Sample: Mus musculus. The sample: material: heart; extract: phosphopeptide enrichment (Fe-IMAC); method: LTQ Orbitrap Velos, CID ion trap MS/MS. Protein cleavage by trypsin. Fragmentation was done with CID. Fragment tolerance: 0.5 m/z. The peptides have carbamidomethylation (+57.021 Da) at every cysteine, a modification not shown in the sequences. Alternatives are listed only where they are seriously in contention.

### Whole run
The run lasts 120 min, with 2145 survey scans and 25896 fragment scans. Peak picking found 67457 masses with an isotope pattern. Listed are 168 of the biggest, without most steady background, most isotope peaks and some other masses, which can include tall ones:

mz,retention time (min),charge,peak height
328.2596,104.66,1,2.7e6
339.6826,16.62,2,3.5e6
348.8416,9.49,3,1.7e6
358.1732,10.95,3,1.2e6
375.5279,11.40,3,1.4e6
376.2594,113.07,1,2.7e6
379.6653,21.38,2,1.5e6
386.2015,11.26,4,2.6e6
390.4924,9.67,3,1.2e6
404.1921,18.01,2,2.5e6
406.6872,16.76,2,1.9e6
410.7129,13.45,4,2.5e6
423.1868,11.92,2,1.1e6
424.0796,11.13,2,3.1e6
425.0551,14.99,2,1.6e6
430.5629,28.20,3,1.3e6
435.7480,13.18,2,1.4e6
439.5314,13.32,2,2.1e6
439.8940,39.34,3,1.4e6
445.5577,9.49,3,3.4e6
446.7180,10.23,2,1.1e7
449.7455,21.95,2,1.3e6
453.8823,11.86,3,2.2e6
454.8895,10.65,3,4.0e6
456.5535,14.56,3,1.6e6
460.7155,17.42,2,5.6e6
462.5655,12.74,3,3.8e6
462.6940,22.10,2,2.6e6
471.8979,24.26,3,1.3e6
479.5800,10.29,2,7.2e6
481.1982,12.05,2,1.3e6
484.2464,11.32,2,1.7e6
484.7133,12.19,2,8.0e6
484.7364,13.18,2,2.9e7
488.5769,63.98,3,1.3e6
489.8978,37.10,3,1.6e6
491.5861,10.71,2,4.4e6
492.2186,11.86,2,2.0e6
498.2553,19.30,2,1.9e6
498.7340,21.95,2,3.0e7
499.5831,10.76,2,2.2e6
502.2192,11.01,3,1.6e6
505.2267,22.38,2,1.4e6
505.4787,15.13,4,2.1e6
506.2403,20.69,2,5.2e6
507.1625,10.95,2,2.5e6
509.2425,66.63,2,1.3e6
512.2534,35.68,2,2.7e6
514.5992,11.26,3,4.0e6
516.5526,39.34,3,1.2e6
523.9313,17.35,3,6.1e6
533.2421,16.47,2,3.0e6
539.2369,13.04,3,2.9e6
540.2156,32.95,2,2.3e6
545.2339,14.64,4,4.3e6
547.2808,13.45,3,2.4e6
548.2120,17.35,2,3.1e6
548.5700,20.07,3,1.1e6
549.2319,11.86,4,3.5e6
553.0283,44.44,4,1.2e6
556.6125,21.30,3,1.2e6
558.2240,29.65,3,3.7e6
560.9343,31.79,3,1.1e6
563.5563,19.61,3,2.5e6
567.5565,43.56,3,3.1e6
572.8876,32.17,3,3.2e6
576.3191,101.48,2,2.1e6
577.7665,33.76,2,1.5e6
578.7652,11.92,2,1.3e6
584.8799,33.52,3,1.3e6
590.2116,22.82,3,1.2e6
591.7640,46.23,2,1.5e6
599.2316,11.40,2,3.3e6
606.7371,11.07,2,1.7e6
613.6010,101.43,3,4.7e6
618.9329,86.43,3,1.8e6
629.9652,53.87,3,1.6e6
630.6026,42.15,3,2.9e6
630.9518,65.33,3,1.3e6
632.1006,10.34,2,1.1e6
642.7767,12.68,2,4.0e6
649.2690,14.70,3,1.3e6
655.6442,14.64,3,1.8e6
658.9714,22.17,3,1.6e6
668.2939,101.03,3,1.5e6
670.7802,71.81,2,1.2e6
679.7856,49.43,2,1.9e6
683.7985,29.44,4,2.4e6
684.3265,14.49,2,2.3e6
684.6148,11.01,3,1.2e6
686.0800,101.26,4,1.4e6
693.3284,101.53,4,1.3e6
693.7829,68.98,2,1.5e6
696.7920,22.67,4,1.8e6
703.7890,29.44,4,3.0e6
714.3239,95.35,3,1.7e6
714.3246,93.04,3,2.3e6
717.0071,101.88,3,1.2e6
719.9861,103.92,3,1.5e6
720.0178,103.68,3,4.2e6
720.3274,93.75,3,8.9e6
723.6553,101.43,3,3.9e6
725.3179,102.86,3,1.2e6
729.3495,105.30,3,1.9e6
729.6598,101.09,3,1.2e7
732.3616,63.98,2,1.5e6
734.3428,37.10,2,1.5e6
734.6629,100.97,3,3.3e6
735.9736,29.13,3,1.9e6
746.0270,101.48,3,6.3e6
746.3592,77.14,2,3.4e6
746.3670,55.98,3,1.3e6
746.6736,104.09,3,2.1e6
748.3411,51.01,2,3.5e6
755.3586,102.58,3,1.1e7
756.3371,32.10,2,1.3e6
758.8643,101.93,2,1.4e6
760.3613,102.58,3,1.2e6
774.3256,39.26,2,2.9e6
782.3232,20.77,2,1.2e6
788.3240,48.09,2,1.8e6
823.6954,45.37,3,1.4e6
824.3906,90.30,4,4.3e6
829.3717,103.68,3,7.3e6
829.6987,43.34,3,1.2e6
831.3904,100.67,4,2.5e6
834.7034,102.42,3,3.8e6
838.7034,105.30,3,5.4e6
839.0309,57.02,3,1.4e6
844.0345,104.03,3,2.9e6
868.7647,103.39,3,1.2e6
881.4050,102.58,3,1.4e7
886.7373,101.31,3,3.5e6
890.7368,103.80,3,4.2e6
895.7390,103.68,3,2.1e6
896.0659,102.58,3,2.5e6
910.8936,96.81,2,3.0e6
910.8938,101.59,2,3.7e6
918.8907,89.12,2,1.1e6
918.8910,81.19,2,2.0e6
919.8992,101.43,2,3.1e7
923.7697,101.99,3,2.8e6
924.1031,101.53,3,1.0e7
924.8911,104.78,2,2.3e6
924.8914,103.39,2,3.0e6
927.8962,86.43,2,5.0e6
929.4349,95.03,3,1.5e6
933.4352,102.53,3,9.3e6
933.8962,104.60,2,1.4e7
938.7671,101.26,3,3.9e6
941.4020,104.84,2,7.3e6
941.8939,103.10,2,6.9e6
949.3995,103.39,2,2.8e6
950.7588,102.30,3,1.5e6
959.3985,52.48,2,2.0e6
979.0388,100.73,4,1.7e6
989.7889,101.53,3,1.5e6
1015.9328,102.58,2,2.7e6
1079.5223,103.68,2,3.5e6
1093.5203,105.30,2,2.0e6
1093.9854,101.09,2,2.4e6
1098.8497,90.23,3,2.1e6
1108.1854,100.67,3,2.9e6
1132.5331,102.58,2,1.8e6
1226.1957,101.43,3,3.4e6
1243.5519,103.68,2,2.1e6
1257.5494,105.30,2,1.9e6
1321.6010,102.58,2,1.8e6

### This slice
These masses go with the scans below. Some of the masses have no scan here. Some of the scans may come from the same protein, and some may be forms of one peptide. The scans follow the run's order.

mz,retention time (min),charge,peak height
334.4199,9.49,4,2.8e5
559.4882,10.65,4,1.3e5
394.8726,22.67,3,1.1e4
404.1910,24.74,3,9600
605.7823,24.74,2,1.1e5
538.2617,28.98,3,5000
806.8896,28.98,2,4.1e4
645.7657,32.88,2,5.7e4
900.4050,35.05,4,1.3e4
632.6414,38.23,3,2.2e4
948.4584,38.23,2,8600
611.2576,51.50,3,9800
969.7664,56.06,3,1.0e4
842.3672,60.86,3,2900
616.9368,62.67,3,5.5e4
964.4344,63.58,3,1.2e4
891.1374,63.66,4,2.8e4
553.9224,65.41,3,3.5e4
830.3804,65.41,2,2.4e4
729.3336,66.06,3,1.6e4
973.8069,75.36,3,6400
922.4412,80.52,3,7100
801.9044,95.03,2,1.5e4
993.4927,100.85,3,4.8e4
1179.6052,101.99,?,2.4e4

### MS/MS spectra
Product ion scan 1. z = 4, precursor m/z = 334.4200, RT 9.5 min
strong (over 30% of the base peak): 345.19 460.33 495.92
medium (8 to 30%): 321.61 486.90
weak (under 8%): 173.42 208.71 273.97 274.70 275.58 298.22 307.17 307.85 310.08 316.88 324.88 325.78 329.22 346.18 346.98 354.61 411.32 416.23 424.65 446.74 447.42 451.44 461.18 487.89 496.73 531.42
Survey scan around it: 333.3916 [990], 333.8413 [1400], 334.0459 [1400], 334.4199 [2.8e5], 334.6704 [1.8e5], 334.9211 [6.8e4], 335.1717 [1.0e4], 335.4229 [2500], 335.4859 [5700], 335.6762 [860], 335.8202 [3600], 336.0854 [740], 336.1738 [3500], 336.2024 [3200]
Peak identities: 273.97 is y2, 345.19 is y3, 424.65 is b7 2+, 460.33 is b8 2+, 495.92 is b9 2+, 411.32 is b8-H3PO4 2+, 446.74 is b9-H3PO4 2+, 486.90 is b9-H2O 2+ or y5
Top candidate: KKS[+79.9663]HTGEAAAVR 0.50; alternatively KKSHT[+79.9663]GEAAAVR 0.40
Same sequence; the site is what is uncertain.

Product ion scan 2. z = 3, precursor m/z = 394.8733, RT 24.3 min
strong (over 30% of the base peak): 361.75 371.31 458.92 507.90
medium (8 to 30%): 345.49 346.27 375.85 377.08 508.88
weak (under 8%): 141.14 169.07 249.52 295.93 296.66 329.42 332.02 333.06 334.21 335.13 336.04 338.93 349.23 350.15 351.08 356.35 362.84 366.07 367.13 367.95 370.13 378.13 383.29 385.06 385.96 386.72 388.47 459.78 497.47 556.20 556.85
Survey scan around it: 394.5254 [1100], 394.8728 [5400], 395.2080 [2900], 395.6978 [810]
Peak identities: 375.85 is y7 2+, 507.90 is y9 2+, 371.31 is y10 3+, 169.07 is b2, 141.14 is a2, 458.92 is y9-H3PO4 2+ or y8 2+
Top candidate: APPS[+79.9663]PGVPPKR 0.95

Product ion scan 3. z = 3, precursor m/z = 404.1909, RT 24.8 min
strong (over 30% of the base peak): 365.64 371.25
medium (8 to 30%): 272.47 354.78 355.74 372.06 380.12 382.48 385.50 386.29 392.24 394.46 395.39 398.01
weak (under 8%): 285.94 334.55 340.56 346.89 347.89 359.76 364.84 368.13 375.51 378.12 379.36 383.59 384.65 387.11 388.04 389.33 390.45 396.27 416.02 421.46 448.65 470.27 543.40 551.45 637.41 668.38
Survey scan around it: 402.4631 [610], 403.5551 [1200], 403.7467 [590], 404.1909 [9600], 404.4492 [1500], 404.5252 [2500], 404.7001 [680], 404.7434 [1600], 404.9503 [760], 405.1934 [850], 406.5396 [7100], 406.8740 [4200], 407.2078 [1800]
Peak identities: 385.50 is y3, 543.40 is y5, 668.38 is b6, 285.94 is b6-H3PO4 2+, 364.84 is b8-H3PO4 2+, 421.46 is b9-H3PO4 2+, 272.47 is y2 or y5 2+, 371.25 is precursor-H3PO4 3+
Top candidate: RGSS[+79.9663]AESALPR 0.50; alternatively RGS[+79.9663]SAESALPR 0.40
Same sequence; the site is what is uncertain.

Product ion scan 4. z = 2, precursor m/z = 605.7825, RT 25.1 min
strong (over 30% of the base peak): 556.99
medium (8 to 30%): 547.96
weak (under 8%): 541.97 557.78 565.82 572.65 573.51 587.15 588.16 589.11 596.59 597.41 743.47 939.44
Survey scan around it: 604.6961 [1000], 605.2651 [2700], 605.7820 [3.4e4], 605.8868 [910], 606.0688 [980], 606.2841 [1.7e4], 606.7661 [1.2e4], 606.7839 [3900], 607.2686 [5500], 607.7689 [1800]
Peak identities: 939.44 is b9, 556.99 is precursor-H3PO4 2+, 596.59 is precursor-H2O 2+
Top candidate: RGSSAES[+79.9663]ALPR 0.30; alternatively RGSS[+79.9663]AESALPR 0.15; alternatively RGS[+79.9663]SAESALPR 0.15; alternatively none of these 0.40
Same sequence; the site is what is uncertain.

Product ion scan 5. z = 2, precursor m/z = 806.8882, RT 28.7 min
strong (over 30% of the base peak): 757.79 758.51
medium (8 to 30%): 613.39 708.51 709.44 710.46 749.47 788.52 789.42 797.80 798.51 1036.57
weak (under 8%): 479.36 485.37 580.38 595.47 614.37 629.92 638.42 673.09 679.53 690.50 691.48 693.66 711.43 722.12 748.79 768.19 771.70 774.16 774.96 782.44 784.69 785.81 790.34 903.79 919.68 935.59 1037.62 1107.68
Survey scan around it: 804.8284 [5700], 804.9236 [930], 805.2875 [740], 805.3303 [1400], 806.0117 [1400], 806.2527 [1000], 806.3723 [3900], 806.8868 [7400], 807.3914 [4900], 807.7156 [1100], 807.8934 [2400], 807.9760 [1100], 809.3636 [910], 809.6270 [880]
Peak identities: 613.39 is y7, 935.59 is y10, 1036.57 is y11, 1107.68 is y12, 638.42 is y14 2+, 595.47 is y7-H2O, 479.36 is b6-H3PO4, 580.38 is b7-H3PO4, 708.51 is b8-H3PO4, 788.52 is b8-H2O, 789.42 is b8-NH3 or y9-H2O, 757.79 is precursor-H3PO4 2+, 797.80 is precursor-H2O 2+, 614.37 is y7 isotope, 709.44 is b8-H3PO4 isotope, 1037.62 is y11 isotope
Top candidate: AVS[+79.9663]PAATQPPPPSGAGK 0.99

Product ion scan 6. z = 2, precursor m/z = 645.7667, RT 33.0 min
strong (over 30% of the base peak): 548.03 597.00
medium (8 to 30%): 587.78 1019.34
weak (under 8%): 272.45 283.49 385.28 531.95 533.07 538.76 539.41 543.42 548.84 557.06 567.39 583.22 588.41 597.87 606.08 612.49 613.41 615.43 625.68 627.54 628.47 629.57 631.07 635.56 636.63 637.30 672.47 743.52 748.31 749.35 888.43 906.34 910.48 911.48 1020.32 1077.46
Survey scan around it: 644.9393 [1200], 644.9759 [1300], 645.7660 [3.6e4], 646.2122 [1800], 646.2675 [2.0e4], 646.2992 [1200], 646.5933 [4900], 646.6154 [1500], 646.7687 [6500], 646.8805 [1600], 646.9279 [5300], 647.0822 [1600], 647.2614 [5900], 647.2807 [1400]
Peak identities: 385.28 is y3, 543.42 is y5, 672.47 is y6, 743.52 is y7, 910.48 is y8, 1077.46 is y9, 539.41 is y9 2+, 548.03 is b4, 748.31 is b6, 906.34 is b8, 1019.34 is b9, 888.43 is b8-H2O, 597.00 is precursor-H3PO4 2+, 548.84 is b4 isotope, 749.35 is b6 isotope, 1020.32 is b9 isotope
Top candidate: RGS[+79.9663]S[+79.9663]AESALPR 0.98

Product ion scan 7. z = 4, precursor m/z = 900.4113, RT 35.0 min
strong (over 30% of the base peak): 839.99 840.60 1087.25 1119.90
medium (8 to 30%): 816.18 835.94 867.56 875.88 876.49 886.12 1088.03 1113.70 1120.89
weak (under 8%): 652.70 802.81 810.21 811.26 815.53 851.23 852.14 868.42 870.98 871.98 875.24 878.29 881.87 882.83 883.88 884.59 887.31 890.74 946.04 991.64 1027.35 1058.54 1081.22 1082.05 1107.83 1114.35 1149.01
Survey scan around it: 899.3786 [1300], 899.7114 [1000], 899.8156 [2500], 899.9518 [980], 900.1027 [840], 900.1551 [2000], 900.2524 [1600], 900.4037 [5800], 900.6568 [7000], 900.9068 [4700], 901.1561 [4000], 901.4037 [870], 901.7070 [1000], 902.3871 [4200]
Peak identities: 867.56 is y16 2+, 1087.25 is y29 3+, 1119.90 is y30 3+, 878.29 is b8, 1113.70 is y30-H2O 3+, 883.88 is b16-H3PO4 2+, 875.88 is precursor-H3PO4 4+
Top candidate: LQPSTVHDYRQEEGGS[+79.9663]DGEEPVTAQSSEQTKK isolated at M+1 0.20; alternatively LQPS[+79.9663]TVHDYRQEEGGSDGEEPVTAQSSEQTKK isolated at M+1 0.10; alternatively LQPSTVHDYRQEEGGSDGEEPVTAQSS[+79.9663]EQTKK isolated at M+1 0.10; alternatively LQPSTVHDYRQEEGGSDGEEPVTAQS[+79.9663]SEQTKK isolated at M+1 0.10; alternatively none of these 0.50
Same sequence; the site is what is uncertain.

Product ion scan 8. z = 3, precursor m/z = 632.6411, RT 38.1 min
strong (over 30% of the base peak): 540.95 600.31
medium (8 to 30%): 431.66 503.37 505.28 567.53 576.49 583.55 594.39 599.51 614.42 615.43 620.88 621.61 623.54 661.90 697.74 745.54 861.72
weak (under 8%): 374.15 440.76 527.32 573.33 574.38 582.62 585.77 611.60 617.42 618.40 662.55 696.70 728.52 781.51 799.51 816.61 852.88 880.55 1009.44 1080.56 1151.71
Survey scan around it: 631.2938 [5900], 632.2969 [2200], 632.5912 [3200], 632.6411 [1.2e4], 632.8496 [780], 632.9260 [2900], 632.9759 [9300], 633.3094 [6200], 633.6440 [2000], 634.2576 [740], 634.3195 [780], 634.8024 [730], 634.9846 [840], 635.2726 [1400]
Peak identities: 374.15 is y3, 503.37 is y4, 574.38 is y5, 745.54 is y7, 816.61 is y8, 781.51 is b8, 880.55 is b9, 440.76 is b9 2+, 1009.44 is b10, 505.28 is b10 2+, 1080.56 is b11, 540.95 is b11 2+, 1151.71 is b12, 576.49 is b12 2+, 661.90 is b14 2+, 697.74 is b15 2+, 861.72 is b18 2+, 614.42 is y6-NH3, 728.52 is y7-NH3, 799.51 is y8-NH3, 567.53 is b12-H2O 2+, 615.43 is y6-NH3 isotope
Top candidate: PAEPPSTTVEAANGAEQAR 0.99

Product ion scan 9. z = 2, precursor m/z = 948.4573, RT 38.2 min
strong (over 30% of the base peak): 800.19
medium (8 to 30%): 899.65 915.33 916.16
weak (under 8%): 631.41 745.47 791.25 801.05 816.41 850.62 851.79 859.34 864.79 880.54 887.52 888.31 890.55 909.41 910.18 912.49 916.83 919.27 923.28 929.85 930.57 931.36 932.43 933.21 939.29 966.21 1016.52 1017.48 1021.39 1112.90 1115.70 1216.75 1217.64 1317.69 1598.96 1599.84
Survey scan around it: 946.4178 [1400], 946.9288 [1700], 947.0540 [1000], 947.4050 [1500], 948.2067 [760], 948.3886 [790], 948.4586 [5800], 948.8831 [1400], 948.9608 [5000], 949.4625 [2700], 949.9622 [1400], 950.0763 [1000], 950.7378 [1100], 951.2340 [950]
The same neutral mass as scan 8, at another charge and at about the same time. The peaks in common include scan 8's b9, y7 and y8.
Peak identities: 631.41 is y6, 745.47 is y7, 816.41 is y8, 887.52 is y9, 1016.52 is y10, 1115.70 is y11, 1216.75 is y12, 1317.69 is y13, 1598.96 is y16, 800.19 is y16 2+, 880.54 is b9, 1017.48 is y10 isotope, 1217.64 is y12 isotope, 1599.84 is y16 isotope
Top candidate: PAEPPSTTVEAANGAEQAR 0.99

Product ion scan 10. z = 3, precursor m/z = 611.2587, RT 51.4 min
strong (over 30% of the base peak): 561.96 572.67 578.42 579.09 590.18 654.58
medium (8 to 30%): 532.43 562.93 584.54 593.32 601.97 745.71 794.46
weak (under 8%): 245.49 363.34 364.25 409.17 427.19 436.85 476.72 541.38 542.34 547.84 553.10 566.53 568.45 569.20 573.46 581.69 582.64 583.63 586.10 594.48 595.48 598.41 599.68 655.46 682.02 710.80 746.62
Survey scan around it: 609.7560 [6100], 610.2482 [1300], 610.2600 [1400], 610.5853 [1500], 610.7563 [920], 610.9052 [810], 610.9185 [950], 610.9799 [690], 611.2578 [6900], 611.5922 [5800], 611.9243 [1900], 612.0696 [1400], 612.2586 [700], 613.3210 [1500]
Peak identities: 476.72 is y8 2+, 541.38 is y9 2+, 654.58 is y11 2+, 710.80 is y12 2+, 794.46 is y13 2+, 745.71 is y13-H3PO4 2+, 427.19 is b4-H3PO4, 601.97 is b11-H3PO4 2+, 532.43 is y4 or y9-H2O 2+, 578.42 is precursor-H3PO4 3+
Top candidate: M[+15.9949]PS[+79.9663]IPEEPEHGDLER 0.99

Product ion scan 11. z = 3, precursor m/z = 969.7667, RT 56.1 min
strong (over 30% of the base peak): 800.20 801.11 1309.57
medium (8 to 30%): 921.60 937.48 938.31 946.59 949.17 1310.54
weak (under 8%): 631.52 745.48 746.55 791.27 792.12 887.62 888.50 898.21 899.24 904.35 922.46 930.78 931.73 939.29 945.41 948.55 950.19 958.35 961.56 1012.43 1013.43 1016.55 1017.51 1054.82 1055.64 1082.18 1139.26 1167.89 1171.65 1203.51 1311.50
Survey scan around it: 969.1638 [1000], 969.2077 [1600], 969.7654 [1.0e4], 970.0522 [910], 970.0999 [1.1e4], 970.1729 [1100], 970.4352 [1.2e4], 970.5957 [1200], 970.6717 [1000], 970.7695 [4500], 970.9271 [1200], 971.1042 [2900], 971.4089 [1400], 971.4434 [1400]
Peak identities: 631.52 is y6, 745.48 is y7, 887.62 is y9, 1016.55 is y10, 800.20 is y16 2+, 948.55 is y19 2+, 1054.82 is y21 2+, 1012.43 is b8, 1309.57 is b11, 946.59 is b17 2+, 1082.18 is b20 2+, 1139.26 is b21 2+, 1013.43 is b8 isotope, 1017.51 is y10 isotope, 1310.54 is b11 isotope
Top candidate: RSS[+79.9663]LM[+15.9949]EPDPAEPPSTTVEAANGAEQAR 0.40; alternatively RS[+79.9663]SLM[+15.9949]EPDPAEPPSTTVEAANGAEQAR 0.40; alternatively none of these 0.20
Same sequence; the site is what is uncertain.

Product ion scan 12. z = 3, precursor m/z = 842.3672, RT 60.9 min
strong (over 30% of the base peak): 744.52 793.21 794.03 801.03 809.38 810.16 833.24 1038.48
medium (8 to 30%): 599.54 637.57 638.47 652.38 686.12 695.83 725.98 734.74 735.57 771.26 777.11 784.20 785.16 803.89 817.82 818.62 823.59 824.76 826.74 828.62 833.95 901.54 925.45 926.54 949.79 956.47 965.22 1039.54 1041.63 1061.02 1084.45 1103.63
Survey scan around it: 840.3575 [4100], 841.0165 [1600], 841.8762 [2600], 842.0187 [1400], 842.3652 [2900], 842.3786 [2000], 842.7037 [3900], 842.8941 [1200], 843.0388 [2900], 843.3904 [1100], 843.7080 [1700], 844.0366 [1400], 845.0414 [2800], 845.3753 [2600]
Peak identities: 652.38 is y12 2+, 695.83 is y13 2+, 744.52 is y14 2+, 801.03 is y15 2+, 1041.63 is y20 2+, 925.45 is b9, 1038.48 is b10, 949.79 is y18 2+ or b18 2+, 810.16 is precursor-H3PO4 3+, 1039.54 is b10 isotope
Top candidate: DQEAPSPEALPSPGQES[+79.9663]PDGPSPR 0.60; alternatively DQEAPSPEALPSPGQESPDGPS[+79.9663]PR 0.25; alternatively none of these 0.15
Same sequence; the site is what is uncertain.

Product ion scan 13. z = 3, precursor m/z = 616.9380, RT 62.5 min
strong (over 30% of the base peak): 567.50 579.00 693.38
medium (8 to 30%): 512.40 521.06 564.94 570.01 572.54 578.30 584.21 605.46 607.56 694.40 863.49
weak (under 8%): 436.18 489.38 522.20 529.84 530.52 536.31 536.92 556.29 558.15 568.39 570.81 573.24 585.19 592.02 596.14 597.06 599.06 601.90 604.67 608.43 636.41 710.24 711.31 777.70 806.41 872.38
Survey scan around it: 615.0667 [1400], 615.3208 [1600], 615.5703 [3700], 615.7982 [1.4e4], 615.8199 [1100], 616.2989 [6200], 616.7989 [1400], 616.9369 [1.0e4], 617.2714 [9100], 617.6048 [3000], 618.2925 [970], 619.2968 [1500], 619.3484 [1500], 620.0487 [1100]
Peak identities: 636.41 is y5, 693.38 is y6, 806.41 is y7, 863.49 is y8, 489.38 is y9 2+, 596.14 is b5, 872.38 is b7, 579.00 is b10 2+, 607.56 is b11 2+, 578.30 is b5-H2O, 529.84 is b10-H3PO4 2+, 570.01 is b10-H2O 2+, 694.40 is y6 isotope
Top candidate: GS[+79.9663]SQREFNGLGDCLTK 0.45; alternatively GSS[+79.9663]QREFNGLGDCLTK 0.40
Same sequence; the site is what is uncertain.

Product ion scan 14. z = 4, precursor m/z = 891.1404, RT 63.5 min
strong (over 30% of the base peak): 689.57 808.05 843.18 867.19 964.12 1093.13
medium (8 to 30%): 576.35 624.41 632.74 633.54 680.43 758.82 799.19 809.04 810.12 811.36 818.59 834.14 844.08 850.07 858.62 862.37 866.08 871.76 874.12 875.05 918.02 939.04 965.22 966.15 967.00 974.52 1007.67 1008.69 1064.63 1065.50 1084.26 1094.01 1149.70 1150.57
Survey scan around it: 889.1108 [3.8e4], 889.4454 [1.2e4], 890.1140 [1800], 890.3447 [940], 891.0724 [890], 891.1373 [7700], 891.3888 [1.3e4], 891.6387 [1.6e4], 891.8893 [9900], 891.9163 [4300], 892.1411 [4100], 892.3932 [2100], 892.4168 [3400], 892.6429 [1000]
Peak identities: 808.05 is y15 2+, 964.12 is y18 2+, 1007.67 is y19 2+, 1064.63 is y20 2+, 1093.13 is y21 2+, 1149.70 is y22 2+, 918.02 is y26 3+, 811.36 is b8, 576.35 is b11 2+, 632.74 is b12 2+, 689.57 is b13 2+, 818.59 is b16 2+, 939.04 is b18 2+, 974.52 is b19 2+, 858.62 is y17-H3PO4 2+, 866.08 is b17-H2O 2+, 680.43 is y12 2+ or b13-H2O 2+, 843.18 is y24 3+ or y16 2+
Top candidate: ANGHSTDQPQDLLGNSLQAPASPSSSTSSHCSS[+79.9663]R 0.10; alternatively ANGHSTDQPQDLLGNSLQAPASPSSSTSSHCS[+79.9663]SR 0.10; alternatively ANGHSTDQPQDLLGNSLQAPASPSSSTSS[+79.9663]HCSSR 0.10; alternatively ANGHSTDQPQDLLGNSLQAPASPSSSTS[+79.9663]SHCSSR 0.10; alternatively none of these 0.60
Same sequence; the site is what is uncertain.

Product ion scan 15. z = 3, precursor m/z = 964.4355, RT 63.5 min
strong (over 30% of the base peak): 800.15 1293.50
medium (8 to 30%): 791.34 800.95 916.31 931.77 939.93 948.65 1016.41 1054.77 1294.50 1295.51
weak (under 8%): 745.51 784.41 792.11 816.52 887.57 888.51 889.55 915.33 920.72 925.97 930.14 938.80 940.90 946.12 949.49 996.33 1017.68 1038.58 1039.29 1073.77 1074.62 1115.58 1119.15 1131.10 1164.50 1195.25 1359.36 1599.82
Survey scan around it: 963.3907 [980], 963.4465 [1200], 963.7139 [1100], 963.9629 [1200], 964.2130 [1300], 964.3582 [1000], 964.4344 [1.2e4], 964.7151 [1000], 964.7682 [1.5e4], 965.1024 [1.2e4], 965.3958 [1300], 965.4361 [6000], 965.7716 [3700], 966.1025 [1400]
Compared with scan 8, this peptide measures about 995.38 Da heavier. Recurring here: scan 8's y7 and y8. Shifted by that mass, divided by the ion's charge: scan 8's b11 2+ to 1038.58 (b19 2+ here), b15 2+ to 1195.25 (b23 2+ here).
Peak identities: 745.51 is y7, 816.52 is y8, 887.57 is y9, 1016.41 is y10, 1115.58 is y11, 800.15 is y16 2+, 948.65 is y19 2+, 1054.77 is y21 2+, 1119.15 is y22 2+, 784.41 is b6, 996.33 is b8, 1164.50 is b10, 1293.50 is b11, 1038.58 is b19 2+, 1131.10 is b21 2+, 1195.25 is b23 2+, 791.34 is y16-H2O 2+ or y16-NH3 2+, 939.93 is y19-NH3 2+ or y19-H2O 2+, 931.77 is precursor-H3PO4 3+, 1294.50 is b11 isotope
Top candidate: RSS[+79.9663]LMEPDPAEPPSTTVEAANGAEQAR 0.50; alternatively RS[+79.9663]SLMEPDPAEPPSTTVEAANGAEQAR 0.50
Same sequence; the site is what is uncertain.

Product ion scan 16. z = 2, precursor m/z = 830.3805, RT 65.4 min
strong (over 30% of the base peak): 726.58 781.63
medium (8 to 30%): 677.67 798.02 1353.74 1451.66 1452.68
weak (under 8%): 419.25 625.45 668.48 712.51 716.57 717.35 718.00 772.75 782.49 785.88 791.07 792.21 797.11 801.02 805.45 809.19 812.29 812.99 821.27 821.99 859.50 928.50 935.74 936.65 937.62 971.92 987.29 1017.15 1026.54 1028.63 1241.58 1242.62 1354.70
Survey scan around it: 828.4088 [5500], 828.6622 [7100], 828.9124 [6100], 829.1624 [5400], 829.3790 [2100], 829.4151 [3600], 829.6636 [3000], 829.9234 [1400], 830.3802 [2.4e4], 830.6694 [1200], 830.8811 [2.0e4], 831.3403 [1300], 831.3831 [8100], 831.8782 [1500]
Peak identities: 625.45 is y5, 712.51 is y6, 859.50 is y7, 1026.54 is y8, 1241.58 is y10, 1451.66 is y12, 726.58 is y12 2+, 419.25 is b4, 928.50 is y8-H3PO4, 1353.74 is y12-H3PO4, 717.35 is y12-H2O 2+, 937.62 is b9-H3PO4, 677.67 is y12-H3PO4 2+ or y11 2+, 781.63 is precursor-H3PO4 2+, 1242.62 is y10 isotope, 1452.68 is y12 isotope
Top candidate: AHPLSQS[+79.9663]FSSYSIR 0.85; alternatively AHPLS[+79.9663]QSFSSYSIR 0.10
Same sequence; the site is what is uncertain.

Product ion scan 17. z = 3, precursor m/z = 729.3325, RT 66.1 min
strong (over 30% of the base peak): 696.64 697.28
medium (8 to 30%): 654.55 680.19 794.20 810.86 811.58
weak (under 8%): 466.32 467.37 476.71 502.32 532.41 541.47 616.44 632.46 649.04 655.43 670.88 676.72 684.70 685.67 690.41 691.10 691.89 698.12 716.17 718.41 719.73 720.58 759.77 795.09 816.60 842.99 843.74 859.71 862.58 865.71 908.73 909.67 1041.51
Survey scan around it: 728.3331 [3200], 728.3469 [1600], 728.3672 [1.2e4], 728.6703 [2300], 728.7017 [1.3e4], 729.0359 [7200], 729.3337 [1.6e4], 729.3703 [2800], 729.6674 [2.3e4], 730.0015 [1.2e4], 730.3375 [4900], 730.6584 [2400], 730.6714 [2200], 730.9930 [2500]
Peak identities: 541.47 is y9 2+, 654.55 is y11 2+, 842.99 is y14 2+, 502.32 is b4, 794.20 is y13 2+ or y14-H3PO4 2+, 696.64 is precursor-H3PO4 3+
Top candidate: LEKMPS[+79.9663]IPEEPEHGDLER 0.90

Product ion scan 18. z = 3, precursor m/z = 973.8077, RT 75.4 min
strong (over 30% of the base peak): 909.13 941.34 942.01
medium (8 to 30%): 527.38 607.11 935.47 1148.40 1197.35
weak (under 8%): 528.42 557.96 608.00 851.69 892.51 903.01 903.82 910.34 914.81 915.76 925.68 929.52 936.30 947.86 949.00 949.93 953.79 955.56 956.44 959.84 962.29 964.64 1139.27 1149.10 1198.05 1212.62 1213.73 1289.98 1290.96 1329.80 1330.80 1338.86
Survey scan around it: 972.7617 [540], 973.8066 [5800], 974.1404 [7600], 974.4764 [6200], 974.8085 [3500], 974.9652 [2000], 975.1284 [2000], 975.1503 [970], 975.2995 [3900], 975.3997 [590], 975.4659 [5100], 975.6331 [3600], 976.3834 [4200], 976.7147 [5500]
Peak identities: 607.11 is y11 2+, 557.96 is y11-H3PO4 2+, 1289.98 is b24-H3PO4 2+, 527.38 is y5 or b4, 1148.40 is b21-H3PO4 2+ or y22-H3PO4 2+, 1197.35 is y22 2+ or b21 2+, 941.34 is precursor-H3PO4 3+
Top candidate: RLQES[+79.9663]PSLSALSETQPPS[+79.9663]PARPSVPK 0.45; alternatively RLQESPS[+79.9663]LSALSETQPPS[+79.9663]PARPSVPK 0.15; alternatively RLQESPSLSALS[+79.9663]ETQPPS[+79.9663]PARPSVPK 0.10; alternatively RLQESPSLS[+79.9663]ALSETQPPS[+79.9663]PARPSVPK 0.05; alternatively none of these 0.25
Same sequence; the site is what is uncertain.

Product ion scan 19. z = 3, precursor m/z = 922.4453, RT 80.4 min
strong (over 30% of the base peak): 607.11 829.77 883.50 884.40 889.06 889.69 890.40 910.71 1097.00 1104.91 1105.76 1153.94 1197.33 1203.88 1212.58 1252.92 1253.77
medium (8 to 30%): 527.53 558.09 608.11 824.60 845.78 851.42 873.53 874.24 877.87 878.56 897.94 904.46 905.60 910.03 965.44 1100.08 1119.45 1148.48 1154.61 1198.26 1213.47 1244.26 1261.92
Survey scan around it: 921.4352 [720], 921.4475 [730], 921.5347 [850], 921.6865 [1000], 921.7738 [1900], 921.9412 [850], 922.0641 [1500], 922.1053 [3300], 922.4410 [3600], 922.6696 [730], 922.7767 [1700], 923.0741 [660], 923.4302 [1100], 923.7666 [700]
Peak identities: 527.53 is y5, 851.42 is y8, 1212.58 is y11, 607.11 is y11 2+, 829.77 is y15 2+, 1153.94 is y21 2+, 1197.33 is y22 2+, 1261.92 is y23 2+, 874.24 is b16 2+, 1148.48 is y22-H3PO4 2+, 904.46 is b8-H2O, 558.09 is y11-H3PO4 2+ or y10 2+, 965.44 is y18 2+ or a9, 1119.45 is b20 2+ or b21-H3PO4 2+, 889.69 is precursor-H3PO4 3+, 905.60 is b8-H2O isotope, 1213.47 is y11 isotope
Top candidate: LQESPS[+79.9663]LSALSETQ[+0.9840]PPS[+79.9663]PARPSVPK isolated at M+1 0.65; alternatively LQESPS[+79.9663]LSALSETQPPS[+79.9663]PARPSVPK isolated at M+2 0.10; alternatively LQES[+79.9663]PSLSALSETQPPS[+79.9663]PARPSVPK isolated at M+2 0.05; alternatively none of these 0.20

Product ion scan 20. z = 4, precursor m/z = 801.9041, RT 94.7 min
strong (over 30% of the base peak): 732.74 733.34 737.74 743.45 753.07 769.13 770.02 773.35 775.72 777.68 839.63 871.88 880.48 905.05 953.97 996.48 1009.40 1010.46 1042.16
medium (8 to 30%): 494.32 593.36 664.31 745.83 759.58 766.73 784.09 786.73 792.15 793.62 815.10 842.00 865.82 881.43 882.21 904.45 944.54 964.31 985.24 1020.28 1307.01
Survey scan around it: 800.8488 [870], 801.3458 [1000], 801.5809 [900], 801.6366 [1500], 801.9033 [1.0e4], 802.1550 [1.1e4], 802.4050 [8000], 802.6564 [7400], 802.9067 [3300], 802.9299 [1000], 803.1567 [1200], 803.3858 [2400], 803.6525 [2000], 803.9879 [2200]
Peak identities: 494.32 is y4, 593.36 is y5, 664.31 is y6, 793.62 is y7, 880.48 is y8, 1009.40 is y9, 792.15 is b15 2+, 985.24 is b19 2+, 1042.16 is b20 2+, 1307.01 is b25 2+, 1020.28 is b29 3+, 815.10 is b17-H3PO4 2+, 777.68 is precursor-H3PO4 4+, 881.43 is y8 isotope
Top candidate: ARVPTVPPRPGSS[+79.9663]LSGSIENLESEAVFEAK 0.25; alternatively ARVPTVPPRPGSSLS[+79.9663]GSIENLESEAVFEAK 0.25; alternatively ARVPTVPPRPGS[+79.9663]SLSGSIENLESEAVFEAK 0.20; alternatively ARVPTVPPRPGSSLSGS[+79.9663]IENLESEAVFEAK 0.10; alternatively none of these 0.20
Same sequence; the site is what is uncertain.

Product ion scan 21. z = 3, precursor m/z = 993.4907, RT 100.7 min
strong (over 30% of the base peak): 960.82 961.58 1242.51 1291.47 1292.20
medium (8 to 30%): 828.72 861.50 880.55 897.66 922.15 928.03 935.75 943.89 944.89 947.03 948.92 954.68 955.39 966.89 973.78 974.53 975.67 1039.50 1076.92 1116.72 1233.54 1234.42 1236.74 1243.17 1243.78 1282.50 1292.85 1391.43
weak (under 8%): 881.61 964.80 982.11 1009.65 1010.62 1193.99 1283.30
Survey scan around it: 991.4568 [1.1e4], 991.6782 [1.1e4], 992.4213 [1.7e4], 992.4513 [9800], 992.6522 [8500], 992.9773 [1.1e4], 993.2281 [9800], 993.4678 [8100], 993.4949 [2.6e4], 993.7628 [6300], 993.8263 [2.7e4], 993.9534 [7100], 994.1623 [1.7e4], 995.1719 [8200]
Peak identities: 880.55 is y8, 1009.65 is y9, 1039.50 is y19 2+, 1116.72 is y21 2+, 1291.47 is y24 2+, 947.03 is y18-H3PO4 2+, 1243.17 is y23 2+ or b24 2+, 1391.43 is y27-H3PO4 2+ or y26 2+, 960.82 is precursor-H3PO4 3+
Top candidate: VPTVPPRPGSSLSGS[+79.9663]IEN[+0.9840]LESEAVFEAK 0.30; alternatively VPTVPPRPGSSLSGS[+79.9663]IENLESEAVFEAK isolated at M+1 0.15; alternatively VPTVPPRPGS[+79.9663]SLSGSIENLESEAVFEAK isolated at M+1 0.10; alternatively VPTVPPRPGSSLS[+79.9663]GSIENLESEAVFEAK isolated at M+1 0.10; alternatively none of these 0.35

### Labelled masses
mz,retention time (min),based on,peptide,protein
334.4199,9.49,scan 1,KKS[+79.9663]HTGEAAAVR (site uncertain),Bcl2l13
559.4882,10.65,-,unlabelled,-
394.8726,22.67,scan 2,APPS[+79.9663]PGVPPKR,Speg
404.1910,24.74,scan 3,RGSS[+79.9663]AESALPR (site uncertain),Speg
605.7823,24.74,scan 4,RGSSAES[+79.9663]ALPR (only a guess),"Speg, if the peptide is right"
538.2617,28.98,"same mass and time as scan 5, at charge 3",AVS[+79.9663]PAATQPPPPSGAGK,Speg
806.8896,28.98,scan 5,AVS[+79.9663]PAATQPPPPSGAGK,Speg
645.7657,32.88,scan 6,RGS[+79.9663]S[+79.9663]AESALPR,Speg
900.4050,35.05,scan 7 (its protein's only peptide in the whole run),LQPSTVHDYRQEEGGS[+79.9663]DGEEPVTAQSSEQTKK isolated at M+1 (only a guess),"Dst, if the peptide is right (rests on one peptide)"
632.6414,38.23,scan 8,PAEPPSTTVEAANGAEQAR,Smtn
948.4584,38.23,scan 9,PAEPPSTTVEAANGAEQAR,Smtn
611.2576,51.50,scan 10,M[+15.9949]PS[+79.9663]IPEEPEHGDLER,Speg
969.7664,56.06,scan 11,RSS[+79.9663]LM[+15.9949]EPDPAEPPSTTVEAANGAEQAR (site uncertain),a variant or close relative of Smtn
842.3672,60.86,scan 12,DQEAPSPEALPSPGQES[+79.9663]PDGPSPR (site uncertain),Speg
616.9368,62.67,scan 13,GS[+79.9663]SQREFNGLGDCLTK (site uncertain),Slc25a4
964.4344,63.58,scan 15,RSS[+79.9663]LMEPDPAEPPSTTVEAANGAEQAR (site uncertain),a variant or close relative of Smtn
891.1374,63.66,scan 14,ANGHSTDQPQDLLGNSLQAPASPSSSTSSHCSS[+79.9663]R (only a guess),"Pakap, if the peptide is right"
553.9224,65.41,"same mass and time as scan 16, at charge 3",AHPLSQS[+79.9663]FSSYSIR (site uncertain),Tpd52l2
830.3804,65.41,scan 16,AHPLSQS[+79.9663]FSSYSIR (site uncertain),Tpd52l2
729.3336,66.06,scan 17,LEKMPS[+79.9663]IPEEPEHGDLER,Speg
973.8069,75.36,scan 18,RLQES[+79.9663]PSLSALSETQPPS[+79.9663]PARPSVPK (only a guess),"Speg, if the peptide is right"
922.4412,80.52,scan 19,LQESPS[+79.9663]LSALSETQ[+0.9840]PPS[+79.9663]PARPSVPK isolated at M+1 (modification uncertain),Speg
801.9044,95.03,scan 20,ARVPTVPPRPGSS[+79.9663]LSGSIENLESEAVFEAK (only a guess),"Speg, if the peptide is right"
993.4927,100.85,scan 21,VPTVPPRPGSSLSGS[+79.9663]IEN[+0.9840]LESEAVFEAK (only a guess),"Speg, if the peptide is right"
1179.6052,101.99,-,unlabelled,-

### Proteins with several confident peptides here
- Scans 2, 3, 5, 6, 10, 12, 17 and 19: 7 peptides of Striated muscle-specific serine/threonine-protein kinase (Speg, Q62407). These scans cover residues 16-26, 552-568, 1172-1189, 1988-2011, 2017-2027 and 2166-2190 of its 3262 residues. Scans 4, 18, 20 and 21 may belong here too.
- Scans 8, 9, 11 and 15: 2 peptides of Smoothelin (Smtn, Q921U8) or of its close relatives.